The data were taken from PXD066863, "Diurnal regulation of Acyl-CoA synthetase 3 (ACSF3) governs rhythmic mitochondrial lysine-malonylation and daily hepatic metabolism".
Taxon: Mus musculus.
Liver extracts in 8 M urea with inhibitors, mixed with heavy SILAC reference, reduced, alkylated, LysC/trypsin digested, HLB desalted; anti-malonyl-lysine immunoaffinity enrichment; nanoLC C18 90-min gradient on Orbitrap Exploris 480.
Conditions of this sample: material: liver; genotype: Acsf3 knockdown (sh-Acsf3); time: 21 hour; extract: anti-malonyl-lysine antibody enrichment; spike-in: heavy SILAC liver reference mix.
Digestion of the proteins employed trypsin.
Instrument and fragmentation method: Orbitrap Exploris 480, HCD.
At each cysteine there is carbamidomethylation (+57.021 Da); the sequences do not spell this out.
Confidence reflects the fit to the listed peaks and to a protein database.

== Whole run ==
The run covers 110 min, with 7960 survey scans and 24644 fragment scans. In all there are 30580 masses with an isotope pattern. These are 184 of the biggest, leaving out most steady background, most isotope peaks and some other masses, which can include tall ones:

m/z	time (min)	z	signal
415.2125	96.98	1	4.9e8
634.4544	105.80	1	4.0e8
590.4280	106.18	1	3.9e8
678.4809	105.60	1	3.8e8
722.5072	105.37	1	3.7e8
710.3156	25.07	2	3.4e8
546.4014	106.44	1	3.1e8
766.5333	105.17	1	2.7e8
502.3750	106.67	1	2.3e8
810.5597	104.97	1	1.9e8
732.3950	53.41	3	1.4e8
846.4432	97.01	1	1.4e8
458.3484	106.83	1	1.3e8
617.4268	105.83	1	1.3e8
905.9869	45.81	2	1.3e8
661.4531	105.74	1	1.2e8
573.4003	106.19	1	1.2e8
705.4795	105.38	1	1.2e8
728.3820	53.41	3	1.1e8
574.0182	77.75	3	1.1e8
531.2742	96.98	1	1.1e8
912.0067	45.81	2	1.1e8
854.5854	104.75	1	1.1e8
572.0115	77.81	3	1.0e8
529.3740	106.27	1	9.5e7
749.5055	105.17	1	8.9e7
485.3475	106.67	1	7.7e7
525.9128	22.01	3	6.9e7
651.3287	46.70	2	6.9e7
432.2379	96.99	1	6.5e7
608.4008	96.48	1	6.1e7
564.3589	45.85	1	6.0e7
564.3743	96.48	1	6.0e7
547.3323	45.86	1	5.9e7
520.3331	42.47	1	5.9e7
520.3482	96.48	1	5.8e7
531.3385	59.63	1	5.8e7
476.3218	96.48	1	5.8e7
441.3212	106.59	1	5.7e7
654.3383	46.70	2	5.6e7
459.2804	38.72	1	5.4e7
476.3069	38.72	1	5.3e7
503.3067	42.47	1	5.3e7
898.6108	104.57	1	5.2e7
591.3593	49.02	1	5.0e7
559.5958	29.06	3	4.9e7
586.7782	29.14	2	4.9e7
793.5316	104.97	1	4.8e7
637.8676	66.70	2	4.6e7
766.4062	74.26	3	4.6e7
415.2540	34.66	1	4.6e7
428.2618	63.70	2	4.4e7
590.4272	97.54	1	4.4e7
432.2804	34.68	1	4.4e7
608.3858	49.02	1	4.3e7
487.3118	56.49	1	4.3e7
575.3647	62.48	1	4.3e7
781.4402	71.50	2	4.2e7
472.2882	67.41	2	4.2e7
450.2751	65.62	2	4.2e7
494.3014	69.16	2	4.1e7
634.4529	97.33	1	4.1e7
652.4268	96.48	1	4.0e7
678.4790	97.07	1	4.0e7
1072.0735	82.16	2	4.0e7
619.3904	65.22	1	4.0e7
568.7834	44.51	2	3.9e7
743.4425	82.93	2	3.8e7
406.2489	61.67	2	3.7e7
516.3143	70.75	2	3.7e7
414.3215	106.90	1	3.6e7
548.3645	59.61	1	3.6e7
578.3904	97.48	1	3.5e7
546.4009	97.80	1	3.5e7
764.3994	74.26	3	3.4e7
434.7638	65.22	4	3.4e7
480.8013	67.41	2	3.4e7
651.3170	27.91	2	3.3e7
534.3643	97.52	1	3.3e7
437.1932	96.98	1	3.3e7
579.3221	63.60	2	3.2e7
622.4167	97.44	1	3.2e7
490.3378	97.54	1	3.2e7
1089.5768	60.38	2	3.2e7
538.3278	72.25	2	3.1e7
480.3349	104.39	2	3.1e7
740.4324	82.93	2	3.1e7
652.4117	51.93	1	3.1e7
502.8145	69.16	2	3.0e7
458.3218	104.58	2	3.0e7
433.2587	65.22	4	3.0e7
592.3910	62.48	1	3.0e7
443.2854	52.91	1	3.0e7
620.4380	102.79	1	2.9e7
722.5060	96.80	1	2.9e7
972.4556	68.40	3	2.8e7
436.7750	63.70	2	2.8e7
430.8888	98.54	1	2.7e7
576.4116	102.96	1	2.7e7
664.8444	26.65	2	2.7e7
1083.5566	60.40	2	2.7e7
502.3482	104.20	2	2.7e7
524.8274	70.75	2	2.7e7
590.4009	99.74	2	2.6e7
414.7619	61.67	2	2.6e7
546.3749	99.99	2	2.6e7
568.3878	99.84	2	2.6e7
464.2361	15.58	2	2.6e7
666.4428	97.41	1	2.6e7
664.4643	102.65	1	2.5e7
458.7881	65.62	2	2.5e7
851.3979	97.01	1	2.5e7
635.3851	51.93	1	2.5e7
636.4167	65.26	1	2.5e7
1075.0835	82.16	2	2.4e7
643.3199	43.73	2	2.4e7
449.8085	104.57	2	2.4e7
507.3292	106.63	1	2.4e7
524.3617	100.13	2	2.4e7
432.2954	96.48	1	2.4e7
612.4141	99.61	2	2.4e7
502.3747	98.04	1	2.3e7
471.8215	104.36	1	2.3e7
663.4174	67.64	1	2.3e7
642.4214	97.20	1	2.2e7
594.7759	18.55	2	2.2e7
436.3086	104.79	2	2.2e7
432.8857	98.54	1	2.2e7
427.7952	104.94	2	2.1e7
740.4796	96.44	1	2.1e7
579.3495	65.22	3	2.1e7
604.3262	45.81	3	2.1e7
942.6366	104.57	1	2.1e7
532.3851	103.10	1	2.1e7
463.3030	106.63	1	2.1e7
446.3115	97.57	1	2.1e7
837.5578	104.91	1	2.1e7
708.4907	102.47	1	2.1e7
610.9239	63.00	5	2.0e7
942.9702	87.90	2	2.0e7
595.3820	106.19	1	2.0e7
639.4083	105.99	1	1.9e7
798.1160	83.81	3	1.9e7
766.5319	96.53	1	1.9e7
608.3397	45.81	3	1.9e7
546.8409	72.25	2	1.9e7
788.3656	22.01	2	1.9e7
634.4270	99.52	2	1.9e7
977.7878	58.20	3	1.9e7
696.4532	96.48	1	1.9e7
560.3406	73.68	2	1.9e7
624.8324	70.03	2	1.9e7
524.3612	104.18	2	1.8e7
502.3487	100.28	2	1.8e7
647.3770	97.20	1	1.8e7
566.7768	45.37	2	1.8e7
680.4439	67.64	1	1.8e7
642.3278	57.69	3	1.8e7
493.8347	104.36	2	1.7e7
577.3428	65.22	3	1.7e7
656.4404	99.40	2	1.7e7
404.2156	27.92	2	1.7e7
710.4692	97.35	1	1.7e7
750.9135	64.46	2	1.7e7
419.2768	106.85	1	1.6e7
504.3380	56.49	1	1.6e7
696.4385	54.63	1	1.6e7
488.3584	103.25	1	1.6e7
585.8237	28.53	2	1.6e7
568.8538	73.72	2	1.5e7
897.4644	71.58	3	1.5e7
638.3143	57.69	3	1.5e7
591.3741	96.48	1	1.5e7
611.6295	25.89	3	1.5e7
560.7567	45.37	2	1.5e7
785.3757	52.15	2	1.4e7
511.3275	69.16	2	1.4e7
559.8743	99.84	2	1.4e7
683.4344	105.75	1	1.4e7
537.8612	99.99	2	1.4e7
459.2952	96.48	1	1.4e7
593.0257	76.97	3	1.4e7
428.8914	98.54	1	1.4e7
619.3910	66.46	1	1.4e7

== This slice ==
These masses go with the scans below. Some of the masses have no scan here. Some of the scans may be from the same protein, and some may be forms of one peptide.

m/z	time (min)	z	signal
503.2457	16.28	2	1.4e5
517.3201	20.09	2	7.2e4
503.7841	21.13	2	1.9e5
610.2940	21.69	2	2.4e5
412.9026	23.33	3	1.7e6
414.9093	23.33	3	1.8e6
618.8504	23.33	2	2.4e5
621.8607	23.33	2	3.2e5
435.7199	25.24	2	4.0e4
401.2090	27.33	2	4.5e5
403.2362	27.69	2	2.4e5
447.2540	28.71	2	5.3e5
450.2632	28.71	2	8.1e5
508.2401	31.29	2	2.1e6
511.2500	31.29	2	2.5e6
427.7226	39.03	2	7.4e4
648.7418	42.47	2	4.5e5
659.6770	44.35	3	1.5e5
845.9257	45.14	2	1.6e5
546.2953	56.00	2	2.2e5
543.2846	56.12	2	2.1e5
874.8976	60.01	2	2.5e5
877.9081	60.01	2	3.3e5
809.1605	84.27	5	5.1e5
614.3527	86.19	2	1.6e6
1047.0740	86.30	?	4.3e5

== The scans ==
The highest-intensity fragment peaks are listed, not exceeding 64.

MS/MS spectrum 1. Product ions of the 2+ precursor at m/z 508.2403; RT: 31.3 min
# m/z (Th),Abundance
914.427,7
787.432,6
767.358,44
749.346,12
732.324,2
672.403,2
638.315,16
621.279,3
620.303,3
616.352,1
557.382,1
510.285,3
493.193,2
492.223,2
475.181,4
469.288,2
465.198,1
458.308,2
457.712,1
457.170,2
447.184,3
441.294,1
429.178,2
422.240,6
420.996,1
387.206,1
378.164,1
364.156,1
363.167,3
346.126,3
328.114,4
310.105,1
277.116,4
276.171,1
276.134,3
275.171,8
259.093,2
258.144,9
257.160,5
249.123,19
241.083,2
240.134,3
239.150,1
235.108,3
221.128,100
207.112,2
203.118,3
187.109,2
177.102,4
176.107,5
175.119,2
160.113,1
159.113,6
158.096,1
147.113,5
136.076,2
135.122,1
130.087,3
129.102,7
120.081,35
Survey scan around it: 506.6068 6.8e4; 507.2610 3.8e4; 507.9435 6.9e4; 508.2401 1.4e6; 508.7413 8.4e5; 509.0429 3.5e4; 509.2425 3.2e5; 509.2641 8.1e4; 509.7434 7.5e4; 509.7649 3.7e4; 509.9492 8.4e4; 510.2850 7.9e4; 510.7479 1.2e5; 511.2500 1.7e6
Putative IDs:
1) TFEESFQK (almost certain)
Protein: Carbamoyl-phosphate synthase [ammonia], mitochondrial (Cps1, Q8C196)
Peak labels: a2 (221.13); y6 (767.36); immonium F (120.08); b2 (249.12); y5 (638.32); y6-H2O (749.35); y2-NH3 (258.14); y2 (275.17); y7 (914.43); y1-H2O (129.10); y3 (422.24); y1 (147.11); y2-H2O (257.16); int(EES-H2O) (328.11); int(FE) (277.12); int(FQ) (276.13); y1-NH3 (130.09); int(EES) (346.13); y5-H2O (620.30); int(SF) (235.11); int(SFQ) (363.17); int(EE) (259.09); int(SF-CO) (207.11); int(EE-H2O) (241.08); int(FEES) (493.19); b3 (378.16); y7++ (457.71)

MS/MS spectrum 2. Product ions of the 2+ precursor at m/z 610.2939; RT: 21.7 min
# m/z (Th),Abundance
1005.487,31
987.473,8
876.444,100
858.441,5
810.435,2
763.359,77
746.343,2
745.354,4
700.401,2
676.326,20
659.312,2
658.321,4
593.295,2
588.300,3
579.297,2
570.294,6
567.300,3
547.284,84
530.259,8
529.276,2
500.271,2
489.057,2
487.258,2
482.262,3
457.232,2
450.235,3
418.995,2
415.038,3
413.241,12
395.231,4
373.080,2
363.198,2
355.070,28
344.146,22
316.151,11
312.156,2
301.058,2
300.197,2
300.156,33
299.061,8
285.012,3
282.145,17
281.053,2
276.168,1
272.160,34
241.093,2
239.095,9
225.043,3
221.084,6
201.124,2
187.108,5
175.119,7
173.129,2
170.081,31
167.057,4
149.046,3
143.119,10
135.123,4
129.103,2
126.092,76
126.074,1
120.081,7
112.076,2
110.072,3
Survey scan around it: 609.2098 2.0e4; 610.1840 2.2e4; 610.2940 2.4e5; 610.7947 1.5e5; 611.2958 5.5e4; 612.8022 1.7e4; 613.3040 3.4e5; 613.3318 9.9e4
Putative IDs:
1) K[Malonyl]ELSEPSSTR (almost certain)
Protein: Carbamoyl-phosphate synthase [ammonia], mitochondrial (Cps1, Q8C196)
Peak labels: y8 (876.44); y5 (547.28); y7 (763.36); y9 (1005.49); b2 (344.15); y6 (676.33); a2 (316.15); y9-H2O (987.47); y5-NH3 (530.26); y1 (175.12); a1 (187.11); y8-H2O (858.44); y7-H2O (745.35); y6-H2O (658.32); y4 (450.24); b3 (457.23); y3 (363.20); int(LS-CO) (173.13); y5-H2O (529.28); int(LS) (201.12); y2 (276.17)

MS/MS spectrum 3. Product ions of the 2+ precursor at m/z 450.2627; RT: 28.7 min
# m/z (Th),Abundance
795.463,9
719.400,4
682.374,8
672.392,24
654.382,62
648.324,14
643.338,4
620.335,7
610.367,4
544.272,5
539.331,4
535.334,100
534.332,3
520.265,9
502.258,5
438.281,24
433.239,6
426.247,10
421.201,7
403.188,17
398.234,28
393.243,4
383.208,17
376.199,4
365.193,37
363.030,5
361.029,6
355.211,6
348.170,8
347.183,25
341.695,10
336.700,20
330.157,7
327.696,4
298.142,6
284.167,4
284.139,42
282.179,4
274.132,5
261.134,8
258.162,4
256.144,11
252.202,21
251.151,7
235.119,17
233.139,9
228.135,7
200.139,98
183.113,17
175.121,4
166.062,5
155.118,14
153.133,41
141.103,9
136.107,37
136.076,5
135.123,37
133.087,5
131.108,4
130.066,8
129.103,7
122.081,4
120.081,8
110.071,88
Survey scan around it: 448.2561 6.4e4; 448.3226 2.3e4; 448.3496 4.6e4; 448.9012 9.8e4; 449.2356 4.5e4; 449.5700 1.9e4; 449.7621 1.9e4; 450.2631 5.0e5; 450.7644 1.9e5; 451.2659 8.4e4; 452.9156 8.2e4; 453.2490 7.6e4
Putative IDs:
1) NIHPWVK[Label:13C(6)] (almost certain)
Protein: Carbamoyl-phosphate synthase [ammonia], mitochondrial (Cps1, Q8C196)
Peak labels: y4 (535.33); a2 (200.14); immonium H (110.07); int(PW) (284.14); y1 (153.13); y1-H2O (135.12); y1-NH3 (136.11); b3 (365.19); b3-H2O (347.18); y3 (438.28); y5 (672.39); y2 (252.20); y5++ (336.70); int(PWV) (383.21); int(HP) (235.12); b5 (648.32); int(PW-CO) (256.14); int(HPWV) (520.27); b3-NH3 (348.17); int(IH) (251.15); b2 (228.14); int(HPW) (421.20); a5 (620.34); y6++ (393.24)

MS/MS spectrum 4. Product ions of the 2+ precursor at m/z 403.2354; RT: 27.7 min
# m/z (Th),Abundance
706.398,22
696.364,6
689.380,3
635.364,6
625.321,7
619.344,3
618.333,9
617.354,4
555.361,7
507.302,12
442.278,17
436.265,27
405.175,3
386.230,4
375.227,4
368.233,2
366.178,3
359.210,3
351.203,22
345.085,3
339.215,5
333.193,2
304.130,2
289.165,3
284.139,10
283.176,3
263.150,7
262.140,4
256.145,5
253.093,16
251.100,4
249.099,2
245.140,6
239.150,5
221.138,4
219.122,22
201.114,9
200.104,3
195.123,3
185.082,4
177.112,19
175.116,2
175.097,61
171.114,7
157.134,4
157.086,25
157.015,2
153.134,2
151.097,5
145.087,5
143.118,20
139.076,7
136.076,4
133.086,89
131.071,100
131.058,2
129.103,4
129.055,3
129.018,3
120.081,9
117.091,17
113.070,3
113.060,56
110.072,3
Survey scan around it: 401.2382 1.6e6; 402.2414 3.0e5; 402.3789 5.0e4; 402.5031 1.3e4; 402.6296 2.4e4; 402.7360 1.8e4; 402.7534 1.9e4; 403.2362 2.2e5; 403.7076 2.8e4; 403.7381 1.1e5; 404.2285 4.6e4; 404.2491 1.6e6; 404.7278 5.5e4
Putative IDs:
1) VAQAPWK[Label:13C(6)] (almost certain)
Protein: Carbamoyl-phosphate synthase [ammonia], mitochondrial (Cps1, Q8C196)
Peak labels: y3 (436.27); y6 (706.40); a2 (143.12); y4 (507.30); y5-NH3 (618.33); b2 (171.11); y5 (635.36); y2 (339.22); y6-NH3 (689.38); y1 (153.13)

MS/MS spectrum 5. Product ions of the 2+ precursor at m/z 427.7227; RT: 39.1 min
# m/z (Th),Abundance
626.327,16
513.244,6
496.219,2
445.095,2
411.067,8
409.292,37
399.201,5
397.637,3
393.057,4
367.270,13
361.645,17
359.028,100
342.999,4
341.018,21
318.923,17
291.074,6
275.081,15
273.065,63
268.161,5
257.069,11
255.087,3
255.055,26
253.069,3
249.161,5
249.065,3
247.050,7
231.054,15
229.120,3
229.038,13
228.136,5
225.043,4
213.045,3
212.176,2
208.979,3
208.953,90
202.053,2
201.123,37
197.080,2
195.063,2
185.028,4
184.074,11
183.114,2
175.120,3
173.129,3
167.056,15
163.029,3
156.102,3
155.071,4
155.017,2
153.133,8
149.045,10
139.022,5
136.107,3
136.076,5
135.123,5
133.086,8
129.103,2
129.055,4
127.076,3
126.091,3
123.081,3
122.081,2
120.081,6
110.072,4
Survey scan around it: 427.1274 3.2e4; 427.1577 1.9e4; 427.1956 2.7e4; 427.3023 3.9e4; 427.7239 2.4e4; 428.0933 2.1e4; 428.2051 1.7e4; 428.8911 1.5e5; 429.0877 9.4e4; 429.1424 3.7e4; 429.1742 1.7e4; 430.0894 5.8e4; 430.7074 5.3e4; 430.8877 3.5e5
Putative IDs:
1) DILNMDK[Label:13C(6)] (highly likely)
Protein: Carbamoyl-phosphate synthase [ammonia], mitochondrial (Cps1, Q8C196)
Peak labels: a2 (201.12); y5 (626.33); y1 (153.13); y4 (513.24); y1-H2O (135.12); y2 (268.16); y3 (399.20); b2 (229.12); y1-NH3 (136.11); y4-NH3 (496.22)

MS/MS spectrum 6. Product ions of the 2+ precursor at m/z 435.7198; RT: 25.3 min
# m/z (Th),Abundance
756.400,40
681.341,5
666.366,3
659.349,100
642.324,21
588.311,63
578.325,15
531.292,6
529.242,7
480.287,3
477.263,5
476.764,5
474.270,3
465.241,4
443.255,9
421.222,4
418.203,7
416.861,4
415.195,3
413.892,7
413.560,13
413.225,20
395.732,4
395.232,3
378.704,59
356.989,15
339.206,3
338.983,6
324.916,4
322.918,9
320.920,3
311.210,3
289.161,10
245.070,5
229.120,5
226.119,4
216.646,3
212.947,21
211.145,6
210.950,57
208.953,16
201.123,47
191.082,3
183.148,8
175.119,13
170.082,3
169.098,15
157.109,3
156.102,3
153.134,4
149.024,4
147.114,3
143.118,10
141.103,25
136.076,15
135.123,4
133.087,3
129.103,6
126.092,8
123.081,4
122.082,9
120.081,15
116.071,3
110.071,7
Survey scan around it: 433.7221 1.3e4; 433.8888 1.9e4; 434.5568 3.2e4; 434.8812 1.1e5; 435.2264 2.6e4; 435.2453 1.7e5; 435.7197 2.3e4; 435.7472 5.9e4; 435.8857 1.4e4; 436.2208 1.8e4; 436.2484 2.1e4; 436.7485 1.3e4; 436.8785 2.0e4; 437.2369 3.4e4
Putative IDs:
1) DILNM[Oxidation]DK[Label:13C(6)] (about even)
Protein: Carbamoyl-phosphate synthase [ammonia], mitochondrial (Cps1, Q8C196), if the peptide is right
Peak labels: a2 (201.12); y5 (642.32); y5-CH4SO (578.33); y4 (529.24); b2 (229.12); y4-CH4SO (465.24); y1-H2O (135.12); y1 (153.13); y3 (415.20)

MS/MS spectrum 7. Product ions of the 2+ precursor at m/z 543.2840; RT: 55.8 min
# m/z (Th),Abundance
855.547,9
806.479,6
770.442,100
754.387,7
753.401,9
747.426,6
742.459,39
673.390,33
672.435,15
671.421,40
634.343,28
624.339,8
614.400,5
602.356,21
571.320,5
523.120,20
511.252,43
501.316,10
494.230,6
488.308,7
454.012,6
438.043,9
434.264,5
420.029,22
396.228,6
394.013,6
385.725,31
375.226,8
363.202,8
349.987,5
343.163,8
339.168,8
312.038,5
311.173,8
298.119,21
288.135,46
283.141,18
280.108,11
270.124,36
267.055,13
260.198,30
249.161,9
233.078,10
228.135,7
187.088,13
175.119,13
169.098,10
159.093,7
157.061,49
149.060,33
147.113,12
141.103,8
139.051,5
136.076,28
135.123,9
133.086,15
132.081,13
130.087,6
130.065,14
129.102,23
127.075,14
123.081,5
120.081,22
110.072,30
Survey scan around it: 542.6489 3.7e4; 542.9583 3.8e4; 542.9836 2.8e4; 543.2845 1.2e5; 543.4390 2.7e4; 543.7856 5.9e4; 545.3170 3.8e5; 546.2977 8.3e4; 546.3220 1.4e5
Putative IDs:
1) EWPANLDLK (almost certain)
Protein: Carbamoyl-phosphate synthase [ammonia], mitochondrial (Cps1, Q8C196)
Peak labels: y7 (770.44); a2 (288.14); int(PANLD) (511.25); y6 (673.39); y7++ (385.73); y2 (260.20); y1-H2O (129.10); y5 (602.36); b2-H2O (298.12); int(PAN) (283.14); y1 (147.11); int(NLD) (343.16); y3 (375.23); int(PANLDL) (624.34); y4 (488.31); immonium W (159.09); y1-NH3 (130.09); int(PANL) (396.23)

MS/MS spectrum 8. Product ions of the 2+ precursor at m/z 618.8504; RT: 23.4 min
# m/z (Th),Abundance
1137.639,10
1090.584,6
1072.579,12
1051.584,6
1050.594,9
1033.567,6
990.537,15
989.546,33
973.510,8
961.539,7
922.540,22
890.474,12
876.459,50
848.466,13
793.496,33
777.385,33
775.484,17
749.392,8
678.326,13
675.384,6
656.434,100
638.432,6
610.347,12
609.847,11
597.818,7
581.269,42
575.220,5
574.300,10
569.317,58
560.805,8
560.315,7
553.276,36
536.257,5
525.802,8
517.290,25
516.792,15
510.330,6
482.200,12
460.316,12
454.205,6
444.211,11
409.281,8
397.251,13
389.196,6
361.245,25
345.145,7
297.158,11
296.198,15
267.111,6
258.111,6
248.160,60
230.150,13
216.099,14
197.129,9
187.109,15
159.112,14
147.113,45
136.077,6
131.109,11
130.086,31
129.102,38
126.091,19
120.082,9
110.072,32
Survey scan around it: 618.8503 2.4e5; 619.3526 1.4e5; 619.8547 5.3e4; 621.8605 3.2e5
Putative IDs:
1) VSQEHPVVLTK (almost certain)
Protein: Carbamoyl-phosphate synthase [ammonia], mitochondrial (Cps1, Q8C196)
Peak labels: y6 (656.43); y2 (248.16); y10++ (569.32); b8 (876.46); y1 (147.11); b5 (581.27); y1-H2O (129.10); a5 (553.28); b9 (989.55); b7 (777.39); y7 (793.50); immonium H (110.07); y1-NH3 (130.09); y9-NH3++ (517.29); y3 (361.25); y8 (922.54); y7-H2O (775.48); int(PVV) (296.20); y9-H2O++ (516.79); b2 (187.11); int(SQ) (216.10); a2 (159.11); b6 (678.33); a8 (848.47); y2-H2O (230.15); y7++ (397.25); y4 (460.32); int(SQEH) (482.20); b10-H2O (1072.58); parent-NH3++ (610.35); b4 (444.21); b3-H2O (297.16); parent-H2O++ (609.85); y10 (1137.64); int(PV) (197.13); y9 (1050.59); int(PVVL) (409.28); a7 (749.39); y9++ (525.80); y10-NH3++ (560.81); y10-H2O++ (560.32); y9-NH3 (1033.57); int(PVVLT) (510.33); y6-H2O (638.43); int(EH) (267.11); b10 (1090.58); b7++ (389.20); int(QE) (258.11)

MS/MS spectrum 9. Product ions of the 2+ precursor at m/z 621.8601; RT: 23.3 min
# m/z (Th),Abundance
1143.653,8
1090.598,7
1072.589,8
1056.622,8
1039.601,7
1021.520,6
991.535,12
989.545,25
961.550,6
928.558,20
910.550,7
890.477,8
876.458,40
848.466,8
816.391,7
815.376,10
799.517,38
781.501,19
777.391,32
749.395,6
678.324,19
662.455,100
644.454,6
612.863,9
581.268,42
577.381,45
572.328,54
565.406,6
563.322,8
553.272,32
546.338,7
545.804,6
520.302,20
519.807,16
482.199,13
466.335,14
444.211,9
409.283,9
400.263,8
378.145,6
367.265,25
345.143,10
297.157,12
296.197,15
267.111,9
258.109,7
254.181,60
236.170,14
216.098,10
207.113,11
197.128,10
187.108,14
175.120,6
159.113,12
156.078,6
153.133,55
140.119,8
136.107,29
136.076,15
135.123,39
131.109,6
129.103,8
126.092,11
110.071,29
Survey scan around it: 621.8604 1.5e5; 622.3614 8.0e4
Relative to scan 8, this peptide measures about 6.02 Da heavier. Shared peaks include that scan's b2, b4, b5, b6, b7, b8, b9 and b10. Moved by the same mass: that scan's y1 to 153.13, y2 to 254.18, y3 to 367.27, y4 to 466.34, y6 to 662.46.
Putative IDs:
1) VSQEHPVVLTK[Label:13C(6)] (almost certain)
Protein: Carbamoyl-phosphate synthase [ammonia], mitochondrial (Cps1, Q8C196)
Peak labels: y6 (662.46); y2 (254.18); y1 (153.13); y10++ (572.33); b5 (581.27); b8 (876.46); y1-H2O (135.12); y7 (799.52); a5 (553.27); b7 (777.39); y1-NH3 (136.11); immonium H (110.07); b9 (989.55); y3 (367.27); y8 (928.56); y9-NH3++ (520.30); b6 (678.32); y7-H2O (781.50); y9-H2O++ (519.81); int(PVV) (296.20); b2 (187.11); y2-H2O (236.17); y4 (466.34); int(SQEH) (482.20); a2 (159.11); b3-H2O (297.16); int(SQE) (345.14); int(PV) (197.13); int(SQ) (216.10); parent-H2O++ (612.86); b4 (444.21); int(PVVL) (409.28); int(EH) (267.11); y9 (1056.62); b10-H2O (1072.59); a8 (848.47); y10 (1143.65); y10-H2O++ (563.32); y7++ (400.26); int(QE) (258.11); y9-NH3 (1039.60); y8-H2O (910.55); b10 (1090.60); y5 (565.41); y6-H2O (644.45); a9 (961.55); a7 (749.40); b10++ (545.80)

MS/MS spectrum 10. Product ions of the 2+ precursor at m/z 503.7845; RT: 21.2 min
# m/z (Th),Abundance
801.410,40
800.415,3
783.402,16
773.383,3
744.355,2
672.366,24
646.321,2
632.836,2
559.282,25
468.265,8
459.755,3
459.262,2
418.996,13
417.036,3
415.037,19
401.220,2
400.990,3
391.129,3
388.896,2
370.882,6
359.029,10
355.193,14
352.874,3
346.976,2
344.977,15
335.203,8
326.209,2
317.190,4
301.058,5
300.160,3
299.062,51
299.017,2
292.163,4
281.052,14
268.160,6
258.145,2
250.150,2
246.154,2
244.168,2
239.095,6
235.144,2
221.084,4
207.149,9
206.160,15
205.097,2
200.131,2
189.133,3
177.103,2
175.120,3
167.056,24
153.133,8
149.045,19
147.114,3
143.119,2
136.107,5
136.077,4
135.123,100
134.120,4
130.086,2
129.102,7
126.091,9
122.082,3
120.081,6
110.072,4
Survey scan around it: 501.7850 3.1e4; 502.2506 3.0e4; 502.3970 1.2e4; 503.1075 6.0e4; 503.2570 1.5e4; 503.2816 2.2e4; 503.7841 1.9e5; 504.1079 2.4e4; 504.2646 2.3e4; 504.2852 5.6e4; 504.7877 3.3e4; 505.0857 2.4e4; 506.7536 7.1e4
Putative IDs:
1) AK[Label:13C(6)]EIGFSDK[Label:13C(6)] (almost certain)
Protein: Carbamoyl-phosphate synthase [ammonia], mitochondrial (Cps1, Q8C196)
Peak labels: y1-H2O (135.12); y7 (801.41); y5 (559.28); y6 (672.37); y7-H2O (783.40); b2 (206.16); y3 (355.19); y8++ (468.27); b3 (335.20); y1 (153.13); immonium F (120.08); y2 (268.16); y1-NH3 (136.11); b3-H2O (317.19); y8-NH3++ (459.76); b2-NH3 (189.13); y8-H2O++ (459.26); y2-H2O (250.15)

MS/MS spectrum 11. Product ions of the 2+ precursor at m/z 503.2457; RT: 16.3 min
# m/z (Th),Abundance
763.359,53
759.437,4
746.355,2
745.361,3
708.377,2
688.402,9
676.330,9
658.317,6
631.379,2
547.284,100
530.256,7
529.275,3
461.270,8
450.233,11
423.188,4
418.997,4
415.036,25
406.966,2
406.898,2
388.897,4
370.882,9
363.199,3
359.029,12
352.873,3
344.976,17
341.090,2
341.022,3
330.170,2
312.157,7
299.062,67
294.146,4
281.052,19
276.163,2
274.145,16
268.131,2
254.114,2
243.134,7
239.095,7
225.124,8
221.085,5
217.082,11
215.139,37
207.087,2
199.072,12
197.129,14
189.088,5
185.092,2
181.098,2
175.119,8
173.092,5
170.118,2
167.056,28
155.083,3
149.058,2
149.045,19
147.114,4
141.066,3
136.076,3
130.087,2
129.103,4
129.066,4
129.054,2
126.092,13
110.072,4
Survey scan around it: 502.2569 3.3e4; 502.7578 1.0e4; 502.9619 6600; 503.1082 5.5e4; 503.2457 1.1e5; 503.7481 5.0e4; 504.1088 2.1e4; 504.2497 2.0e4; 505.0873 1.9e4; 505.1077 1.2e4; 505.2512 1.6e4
Against scan 2, the neutral mass is about 214.10 Da lighter. Recurring here: that scan's y1, y2, y3, y4, y5, y6 and y7. Shifted by that mass: that scan's b3 to 243.13 (b2 here).
Putative IDs:
1) ELSEPSSTR (almost certain)
Protein: Carbamoyl-phosphate synthase [ammonia], mitochondrial (Cps1, Q8C196)
Peak labels: y5 (547.28); y7 (763.36); a2 (215.14); y5++ (274.15); int(SE-H2O) (199.07); int(SE) (217.08); y4 (450.23); y6 (676.33); b2-H2O (225.12); y1 (175.12); b3-H2O (312.16); y5-NH3 (530.26); b2 (243.13); y6-H2O (658.32); int(ST) (189.09); y3 (363.20); y7-H2O (745.36); y5-H2O (529.28); y2 (276.16); int(PS) (185.09); b3 (330.17)

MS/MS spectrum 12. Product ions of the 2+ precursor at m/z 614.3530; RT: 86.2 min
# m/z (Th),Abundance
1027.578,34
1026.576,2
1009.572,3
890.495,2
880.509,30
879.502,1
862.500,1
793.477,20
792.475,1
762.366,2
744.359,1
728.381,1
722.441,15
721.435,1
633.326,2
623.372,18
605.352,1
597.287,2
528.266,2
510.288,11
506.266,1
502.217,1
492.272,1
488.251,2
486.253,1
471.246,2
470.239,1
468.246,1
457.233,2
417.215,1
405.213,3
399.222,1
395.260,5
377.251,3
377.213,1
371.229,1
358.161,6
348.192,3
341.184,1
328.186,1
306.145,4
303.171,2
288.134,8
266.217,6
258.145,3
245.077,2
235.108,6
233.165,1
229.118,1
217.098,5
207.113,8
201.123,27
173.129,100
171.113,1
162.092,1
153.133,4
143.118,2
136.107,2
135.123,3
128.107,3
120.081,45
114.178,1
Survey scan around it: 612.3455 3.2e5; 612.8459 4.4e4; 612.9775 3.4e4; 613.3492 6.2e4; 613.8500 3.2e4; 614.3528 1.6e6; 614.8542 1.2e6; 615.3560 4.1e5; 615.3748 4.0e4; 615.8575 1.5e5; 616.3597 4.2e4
Putative IDs:
1) SIFSAVLDELK[Label:13C(6)] (almost certain)
Protein: Carbamoyl-phosphate synthase [ammonia], mitochondrial (Cps1, Q8C196)
Peak labels: a2 (173.13); immonium F (120.08); y9 (1027.58); y8 (880.51); b2 (201.12); y7 (793.48); y5 (623.37); y6 (722.44); y4 (510.29); int(FS-CO) (207.11); int(FSA-H2O) (288.13); y2 (266.22); int(FS) (235.11); int(LDE) (358.16); y3 (395.26); int(FS-H2O) (217.10); y1 (153.13); int(FSA) (306.15); int(SAV) (258.15); int(FSAV) (405.21); b3 (348.19); y1-H2O (135.12); y9-H2O (1009.57); y3-H2O (377.25); int(VLDE) (457.23); int(LDEL) (471.25); int(DE) (245.08); b5-H2O (488.25); int(AV-CO) (143.12); y1-NH3 (136.11); int(VLD) (328.19); int(SAVL) (371.23); y8-H2O (862.50); int(AV) (171.11); b4-H2O (417.22); int(LD) (229.12); b5 (506.27); int(AVLD) (399.22); y4-H2O (492.27)

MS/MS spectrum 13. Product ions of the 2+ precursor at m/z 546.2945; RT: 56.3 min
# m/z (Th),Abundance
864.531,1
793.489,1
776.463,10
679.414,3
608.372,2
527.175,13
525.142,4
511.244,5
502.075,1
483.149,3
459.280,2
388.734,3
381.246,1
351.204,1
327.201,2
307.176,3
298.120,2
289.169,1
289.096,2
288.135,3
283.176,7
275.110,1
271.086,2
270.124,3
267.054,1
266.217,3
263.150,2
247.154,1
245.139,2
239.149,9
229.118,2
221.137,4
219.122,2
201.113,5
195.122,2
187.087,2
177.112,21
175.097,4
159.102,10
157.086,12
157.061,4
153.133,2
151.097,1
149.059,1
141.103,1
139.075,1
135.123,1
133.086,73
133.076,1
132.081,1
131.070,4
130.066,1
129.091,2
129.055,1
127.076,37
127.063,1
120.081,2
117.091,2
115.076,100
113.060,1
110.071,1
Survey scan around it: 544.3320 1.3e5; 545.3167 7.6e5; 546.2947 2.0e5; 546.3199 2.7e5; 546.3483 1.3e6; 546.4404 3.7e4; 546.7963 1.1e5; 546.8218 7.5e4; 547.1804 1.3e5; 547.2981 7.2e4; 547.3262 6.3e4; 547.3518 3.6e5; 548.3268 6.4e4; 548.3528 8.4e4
Against scan 7, the neutral mass is about 6.02 Da heavier. Moved by the same mass: that scan's y1 to 153.13, y2 to 266.22, y3 to 381.25, y5 to 608.37, y6 to 679.41.
Putative IDs:
1) EWPANLDLK[Label:13C(6)] (highly likely)
Protein: Carbamoyl-phosphate synthase [ammonia], mitochondrial (Cps1, Q8C196)
Peak labels: y7 (776.46); y7++ (388.73); y2 (266.22); a2 (288.14); y6 (679.41); y5 (608.37); b2-H2O (298.12); y1 (153.13); y3 (381.25); y1-H2O (135.12)

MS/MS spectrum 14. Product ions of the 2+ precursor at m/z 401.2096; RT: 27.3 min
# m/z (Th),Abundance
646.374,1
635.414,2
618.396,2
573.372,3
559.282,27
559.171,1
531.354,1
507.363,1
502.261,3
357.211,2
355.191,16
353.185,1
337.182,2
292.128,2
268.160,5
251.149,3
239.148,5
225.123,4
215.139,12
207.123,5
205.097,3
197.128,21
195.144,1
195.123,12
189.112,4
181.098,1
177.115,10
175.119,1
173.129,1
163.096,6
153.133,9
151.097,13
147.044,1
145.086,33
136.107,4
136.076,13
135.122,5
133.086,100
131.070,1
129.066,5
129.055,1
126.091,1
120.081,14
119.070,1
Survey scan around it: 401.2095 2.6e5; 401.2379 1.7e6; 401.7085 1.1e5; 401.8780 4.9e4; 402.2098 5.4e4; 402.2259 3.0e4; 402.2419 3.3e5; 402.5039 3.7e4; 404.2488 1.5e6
Compared with scan 10, the neutral mass is about 205.15 Da lighter. Shared peaks include that scan's y1, y2, y3 and y5.
Putative IDs:
1) EIGFSDK[Label:13C(6)] (almost certain)
Protein: Carbamoyl-phosphate synthase [ammonia], mitochondrial (Cps1, Q8C196)
Peak labels: y5 (559.28); y3 (355.19); immonium F (120.08); a2 (215.14); y1 (153.13); y1-H2O (135.12); y2 (268.16); y1-NH3 (136.11); b2-H2O (225.12); y4 (502.26); int(GFS) (292.13); y3-H2O (337.18)

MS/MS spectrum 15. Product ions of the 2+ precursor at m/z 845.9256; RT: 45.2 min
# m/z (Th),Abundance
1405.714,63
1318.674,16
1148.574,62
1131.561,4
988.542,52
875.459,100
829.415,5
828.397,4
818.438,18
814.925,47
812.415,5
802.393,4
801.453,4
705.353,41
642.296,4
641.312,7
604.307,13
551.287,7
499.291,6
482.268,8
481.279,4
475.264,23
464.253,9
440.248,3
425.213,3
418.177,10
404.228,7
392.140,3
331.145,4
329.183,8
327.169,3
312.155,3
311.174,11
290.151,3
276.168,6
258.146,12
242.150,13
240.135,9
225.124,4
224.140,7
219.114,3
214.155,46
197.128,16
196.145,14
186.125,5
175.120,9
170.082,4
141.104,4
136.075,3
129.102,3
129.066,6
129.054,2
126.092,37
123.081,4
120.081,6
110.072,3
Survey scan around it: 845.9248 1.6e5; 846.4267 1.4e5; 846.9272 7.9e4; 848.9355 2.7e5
Putative IDs:
1) QISK[Malonyl]CLGLTEAQTR (almost certain)
Protein: Carbamoyl-phosphate synthase [ammonia], mitochondrial (Cps1, Q8C196)
Peak labels: y8 (875.46); y10 (1148.57); y9 (988.54); a2 (214.16); y6 (705.35); y4 (475.26); y7 (818.44); b2 (242.15); y5 (604.31); b3-H2O (311.17); y1 (175.12); b3 (329.18); b2-H2O (224.14); y3 (404.23); y2 (276.17); int(CLG) (331.15); b2-NH3 (225.12); b3-NH3 (312.16)

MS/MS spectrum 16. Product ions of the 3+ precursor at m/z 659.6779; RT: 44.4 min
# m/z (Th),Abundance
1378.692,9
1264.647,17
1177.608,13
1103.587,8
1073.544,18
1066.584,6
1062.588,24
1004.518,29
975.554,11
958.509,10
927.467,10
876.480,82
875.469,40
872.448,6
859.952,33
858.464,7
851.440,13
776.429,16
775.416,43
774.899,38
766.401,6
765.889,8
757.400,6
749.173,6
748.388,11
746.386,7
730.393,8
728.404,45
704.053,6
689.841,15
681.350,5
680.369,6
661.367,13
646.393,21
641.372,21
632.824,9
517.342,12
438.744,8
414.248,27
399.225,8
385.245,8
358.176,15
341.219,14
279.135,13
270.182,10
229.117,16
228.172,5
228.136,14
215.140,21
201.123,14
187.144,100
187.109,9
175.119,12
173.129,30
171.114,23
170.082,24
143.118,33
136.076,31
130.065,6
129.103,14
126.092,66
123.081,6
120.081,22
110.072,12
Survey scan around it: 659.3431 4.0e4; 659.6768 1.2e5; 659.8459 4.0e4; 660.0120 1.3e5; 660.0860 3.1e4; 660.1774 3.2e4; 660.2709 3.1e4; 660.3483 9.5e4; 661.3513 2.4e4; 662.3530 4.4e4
Putative IDs:
1) TLK[Malonyl]GLNSDSVTEETLRK (almost certain)
Protein: Carbamoyl-phosphate synthase [ammonia], mitochondrial (Cps1, Q8C196)
Peak labels: a2 (187.14); y7 (876.48); y6 (775.42); y14++ (774.90); y9 (1062.59); b2 (215.14); y5 (646.39); y11 (1264.65); y12++ (689.84); y1-H2O (129.10); y10 (1177.61); y4 (517.34); y8 (975.55); y8-NH3 (958.51); y12 (1378.69); y11++ (632.82); y7++ (438.74); y14-H2O++ (765.89); y7-H2O (858.46); y13++ (746.39)

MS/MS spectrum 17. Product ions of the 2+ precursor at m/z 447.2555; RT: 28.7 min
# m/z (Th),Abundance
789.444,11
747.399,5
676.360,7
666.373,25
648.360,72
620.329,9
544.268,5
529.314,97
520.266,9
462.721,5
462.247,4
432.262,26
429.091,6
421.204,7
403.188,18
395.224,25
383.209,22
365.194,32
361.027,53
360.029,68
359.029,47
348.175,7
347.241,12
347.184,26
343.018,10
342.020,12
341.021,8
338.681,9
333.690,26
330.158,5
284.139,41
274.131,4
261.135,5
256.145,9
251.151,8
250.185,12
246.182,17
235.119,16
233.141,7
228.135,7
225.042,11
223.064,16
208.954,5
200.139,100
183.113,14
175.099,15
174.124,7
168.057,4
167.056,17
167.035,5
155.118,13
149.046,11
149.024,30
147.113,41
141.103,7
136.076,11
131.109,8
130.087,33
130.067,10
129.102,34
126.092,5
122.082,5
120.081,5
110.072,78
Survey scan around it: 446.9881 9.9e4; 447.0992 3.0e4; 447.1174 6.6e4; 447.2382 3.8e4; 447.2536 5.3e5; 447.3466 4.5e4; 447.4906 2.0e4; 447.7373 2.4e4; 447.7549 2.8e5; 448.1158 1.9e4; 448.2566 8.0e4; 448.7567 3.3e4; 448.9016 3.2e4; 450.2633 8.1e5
Against scan 3, this peptide measures about 6.01 Da lighter. The peaks in common include scan 3's b2 and b3. Moved by the same mass: scan 3's y1 to 147.11, y2 to 246.18, y3 to 432.26, y4 to 529.31, y5 to 666.37.
Putative IDs:
1) NIHPWVK (almost certain)
Protein: Carbamoyl-phosphate synthase [ammonia], mitochondrial (Cps1, Q8C196)
Peak labels: a2 (200.14); y4 (529.31); immonium H (110.07); int(PW) (284.14); y1 (147.11); y1-H2O (129.10); y1-NH3 (130.09); b3 (365.19); b3-H2O (347.18); y5++ (333.69); y3 (432.26); y5 (666.37); int(PWV) (383.21); y2 (246.18); int(HP) (235.12); int(HPWV) (520.27); int(PW-CO) (256.15); int(IH) (251.15); b2 (228.14); b6 (747.40); b4 (462.25)

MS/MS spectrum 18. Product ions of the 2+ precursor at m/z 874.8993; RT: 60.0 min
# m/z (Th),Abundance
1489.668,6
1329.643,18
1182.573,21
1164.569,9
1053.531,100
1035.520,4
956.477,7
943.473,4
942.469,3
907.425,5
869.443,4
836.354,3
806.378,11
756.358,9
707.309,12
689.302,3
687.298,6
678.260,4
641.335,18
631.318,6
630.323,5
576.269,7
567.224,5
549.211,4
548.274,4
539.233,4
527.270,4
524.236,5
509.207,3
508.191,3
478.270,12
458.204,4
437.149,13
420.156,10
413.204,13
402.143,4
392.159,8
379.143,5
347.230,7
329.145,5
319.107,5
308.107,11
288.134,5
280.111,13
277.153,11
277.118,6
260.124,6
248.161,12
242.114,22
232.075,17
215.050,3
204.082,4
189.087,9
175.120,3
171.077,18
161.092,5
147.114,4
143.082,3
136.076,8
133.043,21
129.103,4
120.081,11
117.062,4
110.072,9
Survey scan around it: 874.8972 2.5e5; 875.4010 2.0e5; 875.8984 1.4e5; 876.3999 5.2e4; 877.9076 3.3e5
Putative IDs:
1) TSACFEPSLDYMVTK (almost certain)
Protein: Carbamoyl-phosphate synthase [ammonia], mitochondrial (Cps1, Q8C196)
Peak labels: y9 (1053.53); b3-H2O (242.11); y10 (1182.57); immonium C(cam) (133.04); y11 (1329.64); y5 (641.34); b2-H2O (171.08); int(AC) (232.08); int(PSLD) (413.20); int(CFE) (437.15); int(CF-CO) (280.11); y2 (248.16); int(PSLDYM) (707.31); y4 (478.27); immonium F (120.08); int(CF) (308.11); b4 (420.16); b2 (189.09); y10-H2O (1164.57); y6 (756.36); immonium Y (136.08); a4 (392.16); int(PSLDY) (576.27); y3 (347.23); y8 (956.48); b3 (260.12); y12 (1489.67); int(FE) (277.12); a2 (161.09); int(ACF) (379.14); int(SAC) (319.11); b5 (567.22); b4-H2O (402.14); int(AC-CO) (204.08); y7 (869.44); y9-H2O (1035.52); b5-H2O (549.21); y1-H2O (129.10); b6-H2O (678.26); y9++ (527.27); y1 (147.11); a5 (539.23); int(DYMV) (509.21)

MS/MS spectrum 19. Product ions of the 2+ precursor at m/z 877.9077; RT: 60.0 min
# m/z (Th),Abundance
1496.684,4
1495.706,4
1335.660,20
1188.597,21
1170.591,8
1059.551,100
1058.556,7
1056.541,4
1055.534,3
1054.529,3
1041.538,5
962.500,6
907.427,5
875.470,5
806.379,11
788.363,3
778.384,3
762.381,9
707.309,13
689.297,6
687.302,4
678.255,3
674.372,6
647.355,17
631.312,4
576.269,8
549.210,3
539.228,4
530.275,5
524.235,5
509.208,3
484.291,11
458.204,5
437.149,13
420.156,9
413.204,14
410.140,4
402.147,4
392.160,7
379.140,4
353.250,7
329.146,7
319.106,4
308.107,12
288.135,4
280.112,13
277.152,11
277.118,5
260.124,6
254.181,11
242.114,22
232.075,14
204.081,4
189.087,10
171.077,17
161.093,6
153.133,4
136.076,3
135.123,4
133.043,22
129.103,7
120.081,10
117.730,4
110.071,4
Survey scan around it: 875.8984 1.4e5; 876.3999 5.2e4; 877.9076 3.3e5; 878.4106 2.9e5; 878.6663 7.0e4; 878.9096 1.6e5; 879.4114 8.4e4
Against scan 18, the neutral mass is about 6.02 Da heavier. Shared peaks include that scan's b2, b3 and b4. Shifted by that mass: that scan's y1 to 153.13, y2 to 254.18, y3 to 353.25, y4 to 484.29, y5 to 647.36.
Putative IDs:
1) TSACFEPSLDYMVTK[Label:13C(6)] (almost certain)
Protein: Carbamoyl-phosphate synthase [ammonia], mitochondrial (Cps1, Q8C196)
Peak labels: y9 (1059.55); b3-H2O (242.11); immonium C(cam) (133.04); y10 (1188.60); y11 (1335.66); y5 (647.36); b2-H2O (171.08); int(PSLD) (413.20); int(AC) (232.08); int(CFE) (437.15); int(CF-CO) (280.11); int(PSLDYM) (707.31); int(CF) (308.11); y2 (254.18); y4 (484.29); immonium F (120.08); b2 (189.09); b4 (420.16); y6 (762.38); int(PSLDY) (576.27); y10-H2O (1170.59); a4 (392.16); y3 (353.25); y8 (962.50); b3 (260.12); a2 (161.09); int(FE) (277.12); y9++ (530.28); y7 (875.47); y9-H2O (1041.54); y1 (153.13); y1-H2O (135.12); int(AC-CO) (204.08); int(SAC) (319.11); y12 (1495.71); b4-H2O (402.15); int(DYM) (410.14); b6-H2O (678.26); immonium Y (136.08); b5-H2O (549.21); int(DYMV) (509.21)

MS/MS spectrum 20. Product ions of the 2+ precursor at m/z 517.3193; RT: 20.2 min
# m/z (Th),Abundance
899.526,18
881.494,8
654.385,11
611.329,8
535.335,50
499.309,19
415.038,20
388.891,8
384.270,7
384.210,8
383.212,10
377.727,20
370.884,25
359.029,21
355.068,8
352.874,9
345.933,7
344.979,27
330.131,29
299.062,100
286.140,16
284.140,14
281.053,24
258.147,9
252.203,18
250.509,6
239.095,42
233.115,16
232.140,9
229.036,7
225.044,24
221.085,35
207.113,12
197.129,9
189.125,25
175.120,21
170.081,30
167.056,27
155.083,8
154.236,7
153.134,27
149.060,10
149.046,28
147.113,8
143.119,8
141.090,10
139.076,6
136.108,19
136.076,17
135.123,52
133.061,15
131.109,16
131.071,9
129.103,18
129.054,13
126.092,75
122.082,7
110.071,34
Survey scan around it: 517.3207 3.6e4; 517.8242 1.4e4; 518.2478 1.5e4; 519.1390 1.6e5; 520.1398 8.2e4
Relative to scan 3, this peptide measures about 134.11 Da heavier. Recurring here: scan 3's y1, y2 and y4. Shifted by that mass: that scan's b3 to 499.31 (b4 here).
Putative IDs:
1) K[Label:13C(6)]NIHPWVK[Label:13C(6)] (almost certain)
Protein: Carbamoyl-phosphate synthase [ammonia], mitochondrial (Cps1, Q8C196)
Peak labels: y1-H2O (135.12); y4 (535.34); immonium H (110.07); y1 (153.13); b4 (499.31); y1-NH3 (136.11); y7 (899.53); y2 (252.20); b6-NH3++ (383.21); b2-NH3 (232.14)

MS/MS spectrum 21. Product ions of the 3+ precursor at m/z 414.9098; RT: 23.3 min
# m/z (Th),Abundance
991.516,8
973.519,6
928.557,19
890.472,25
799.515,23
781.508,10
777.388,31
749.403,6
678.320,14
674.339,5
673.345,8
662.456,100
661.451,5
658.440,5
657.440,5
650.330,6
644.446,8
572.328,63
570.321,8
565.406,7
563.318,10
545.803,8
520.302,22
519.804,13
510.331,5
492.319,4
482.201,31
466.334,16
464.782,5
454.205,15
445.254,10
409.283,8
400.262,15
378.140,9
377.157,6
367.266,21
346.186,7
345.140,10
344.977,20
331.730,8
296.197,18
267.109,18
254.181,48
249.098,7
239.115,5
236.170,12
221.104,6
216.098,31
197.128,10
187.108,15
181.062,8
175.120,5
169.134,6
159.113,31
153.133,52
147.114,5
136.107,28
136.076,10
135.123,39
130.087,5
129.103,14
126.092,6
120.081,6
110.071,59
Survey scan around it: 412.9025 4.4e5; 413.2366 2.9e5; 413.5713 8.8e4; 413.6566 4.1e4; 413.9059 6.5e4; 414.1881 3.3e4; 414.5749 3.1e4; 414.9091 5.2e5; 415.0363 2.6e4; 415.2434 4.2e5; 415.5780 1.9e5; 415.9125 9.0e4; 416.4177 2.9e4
Same neutral mass as scan 9, at another charge and at about the same time. Shared peaks include scan 9's y3, y4, y5, y6, y7, y7++, y8 and y10++.
Putative IDs:
1) VSQEHPVVLTK[Label:13C(6)] (almost certain)
Protein: Carbamoyl-phosphate synthase [ammonia], mitochondrial (Cps1, Q8C196)
Peak labels: y6 (662.46); y10++ (572.33); immonium H (110.07); y1 (153.13); y2 (254.18); y1-H2O (135.12); int(SQEH) (482.20); b7 (777.39); a2 (159.11); int(SQ) (216.10); y1-NH3 (136.11); y7 (799.52); y9-NH3++ (520.30); y3 (367.27); y8 (928.56); int(EH) (267.11); int(PVV) (296.20); y4 (466.33); b2 (187.11); y7++ (400.26); b6 (678.32); y9-H2O++ (519.80); y2-H2O (236.17); y7-H2O (781.51); y10-H2O++ (563.32); int(SQE) (345.14); int(PV) (197.13); b10++ (545.80); int(PVVL) (409.28); y6-H2O (644.45); y6++ (331.73); y5 (565.41); int(EH-H2O) (249.10); a6 (650.33); int(PV-CO) (169.13); y8++ (464.78); int(EH-CO) (239.12); int(PVVLT) (510.33)

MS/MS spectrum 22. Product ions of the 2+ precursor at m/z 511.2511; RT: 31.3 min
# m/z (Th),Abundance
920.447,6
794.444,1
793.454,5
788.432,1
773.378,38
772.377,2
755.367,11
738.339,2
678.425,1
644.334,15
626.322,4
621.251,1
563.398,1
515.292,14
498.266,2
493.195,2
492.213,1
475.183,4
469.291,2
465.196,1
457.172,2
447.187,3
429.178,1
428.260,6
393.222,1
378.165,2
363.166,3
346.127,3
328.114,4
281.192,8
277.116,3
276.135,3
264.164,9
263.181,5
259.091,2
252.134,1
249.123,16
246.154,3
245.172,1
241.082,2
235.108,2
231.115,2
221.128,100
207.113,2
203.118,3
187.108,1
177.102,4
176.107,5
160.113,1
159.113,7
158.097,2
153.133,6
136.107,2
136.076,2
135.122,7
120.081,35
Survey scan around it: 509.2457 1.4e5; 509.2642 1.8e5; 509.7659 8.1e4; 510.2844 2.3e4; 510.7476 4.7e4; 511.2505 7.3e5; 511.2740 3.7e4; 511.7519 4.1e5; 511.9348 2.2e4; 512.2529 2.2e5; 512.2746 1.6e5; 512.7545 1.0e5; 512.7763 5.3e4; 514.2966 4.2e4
Relative to scan 1, this peptide measures about 6.02 Da heavier. Shared peaks include scan 1's b2 and b3. Shifted by that mass: that scan's y1 to 153.13, y2 to 281.19, y3 to 428.26, y5 to 644.33, y6 to 773.38.
Putative IDs:
1) TFEESFQK[Label:13C(6)] (almost certain)
Protein: Carbamoyl-phosphate synthase [ammonia], mitochondrial (Cps1, Q8C196)
Peak labels: a2 (221.13); y6 (773.38); immonium F (120.08); b2 (249.12); y5 (644.33); y4 (515.29); y6-H2O (755.37); y2-NH3 (264.16); y2 (281.19); y1-H2O (135.12); y7 (920.45); y3 (428.26); y1 (153.13); y2-H2O (263.18); int(EES-H2O) (328.11); y5-H2O (626.32); int(EES) (346.13); int(FE) (277.12); int(SFQ) (363.17); int(FQ) (276.14); int(SF-CO) (207.11); y1-NH3 (136.11); int(SF) (235.11); int(FEES) (493.20); int(EE) (259.09); y4-NH3 (498.27); b2-H2O (231.12); int(EE-H2O) (241.08); b3 (378.17)

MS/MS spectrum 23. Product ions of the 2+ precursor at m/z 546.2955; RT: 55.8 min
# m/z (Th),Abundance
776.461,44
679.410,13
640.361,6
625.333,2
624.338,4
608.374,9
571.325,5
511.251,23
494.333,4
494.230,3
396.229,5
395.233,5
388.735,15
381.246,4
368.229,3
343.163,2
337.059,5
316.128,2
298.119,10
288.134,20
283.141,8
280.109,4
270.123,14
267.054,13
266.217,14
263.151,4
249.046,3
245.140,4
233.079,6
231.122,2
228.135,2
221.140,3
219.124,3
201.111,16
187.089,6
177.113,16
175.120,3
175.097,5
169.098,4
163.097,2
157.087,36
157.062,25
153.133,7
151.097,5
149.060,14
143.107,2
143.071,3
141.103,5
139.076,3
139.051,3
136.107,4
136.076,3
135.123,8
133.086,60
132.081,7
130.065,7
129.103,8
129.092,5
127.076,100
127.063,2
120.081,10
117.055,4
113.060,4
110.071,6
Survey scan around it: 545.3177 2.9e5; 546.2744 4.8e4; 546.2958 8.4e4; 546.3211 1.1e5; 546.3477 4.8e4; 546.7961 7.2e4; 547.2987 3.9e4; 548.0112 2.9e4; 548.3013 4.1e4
Same precursor as scan 13. The peaks in common include that scan's y1, y2, y3, y5, y6, y7 and y7++.
Putative IDs:
1) EWPANLDLK[Label:13C(6)] (almost certain)
Protein: Carbamoyl-phosphate synthase [ammonia], mitochondrial (Cps1, Q8C196)
Peak labels: y7 (776.46); int(PANLD) (511.25); a2 (288.13); y7++ (388.74); y2 (266.22); y6 (679.41); b2-H2O (298.12); y5 (608.37); int(PAN) (283.14); y1-H2O (135.12); y1 (153.13); y3 (381.25); int(PANLDL) (624.34); y1-NH3 (136.11); y4 (494.33); int(NLD) (343.16); b2 (316.13)

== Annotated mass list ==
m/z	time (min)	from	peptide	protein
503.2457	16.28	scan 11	ELSEPSSTR	Cps1
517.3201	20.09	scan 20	K[Label:13C(6)]NIHPWVK[Label:13C(6)]	Cps1
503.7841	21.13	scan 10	AK[Label:13C(6)]EIGFSDK[Label:13C(6)]	Cps1
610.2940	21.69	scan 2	K[Malonyl]ELSEPSSTR	Cps1
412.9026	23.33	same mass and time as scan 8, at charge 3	VSQEHPVVLTK	Cps1
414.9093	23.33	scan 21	VSQEHPVVLTK[Label:13C(6)]	Cps1
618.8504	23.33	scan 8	VSQEHPVVLTK	Cps1
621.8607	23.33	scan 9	VSQEHPVVLTK[Label:13C(6)]	Cps1
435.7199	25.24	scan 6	DILNM[Oxidation]DK[Label:13C(6)] (only a guess)	Cps1, if the peptide is right
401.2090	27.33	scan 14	EIGFSDK[Label:13C(6)]	Cps1
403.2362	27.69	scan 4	VAQAPWK[Label:13C(6)]	Cps1
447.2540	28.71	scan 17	NIHPWVK	Cps1
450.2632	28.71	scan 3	NIHPWVK[Label:13C(6)]	Cps1
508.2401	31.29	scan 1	TFEESFQK	Cps1
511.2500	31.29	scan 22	TFEESFQK[Label:13C(6)]	Cps1
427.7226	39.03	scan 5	DILNMDK[Label:13C(6)]	Cps1
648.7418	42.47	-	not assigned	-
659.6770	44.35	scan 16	TLK[Malonyl]GLNSDSVTEETLRK	Cps1
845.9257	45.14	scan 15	QISK[Malonyl]CLGLTEAQTR	Cps1
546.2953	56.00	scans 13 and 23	EWPANLDLK[Label:13C(6)]	Cps1
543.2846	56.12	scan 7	EWPANLDLK	Cps1
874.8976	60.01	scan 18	TSACFEPSLDYMVTK	Cps1
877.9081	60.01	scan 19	TSACFEPSLDYMVTK[Label:13C(6)]	Cps1
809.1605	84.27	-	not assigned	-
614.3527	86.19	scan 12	SIFSAVLDELK[Label:13C(6)]	Cps1
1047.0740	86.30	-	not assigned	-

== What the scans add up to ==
- Scans 1, 2, 3, 4, 5, 7, 8, 9, 10, 11, 12, 13, 14, 15, 16, 17, 18, 19, 20, 21, 22 and 23: 15 peptides of Carbamoyl-phosphate synthase [ammonia], mitochondrial (Cps1, Q8C196). These scans cover residues 758-772, 804-811, 832-850, 883-929, 935-942, 1090-1107 and 1158-1168 of its 1500 residues. Scan 6 may belong here too.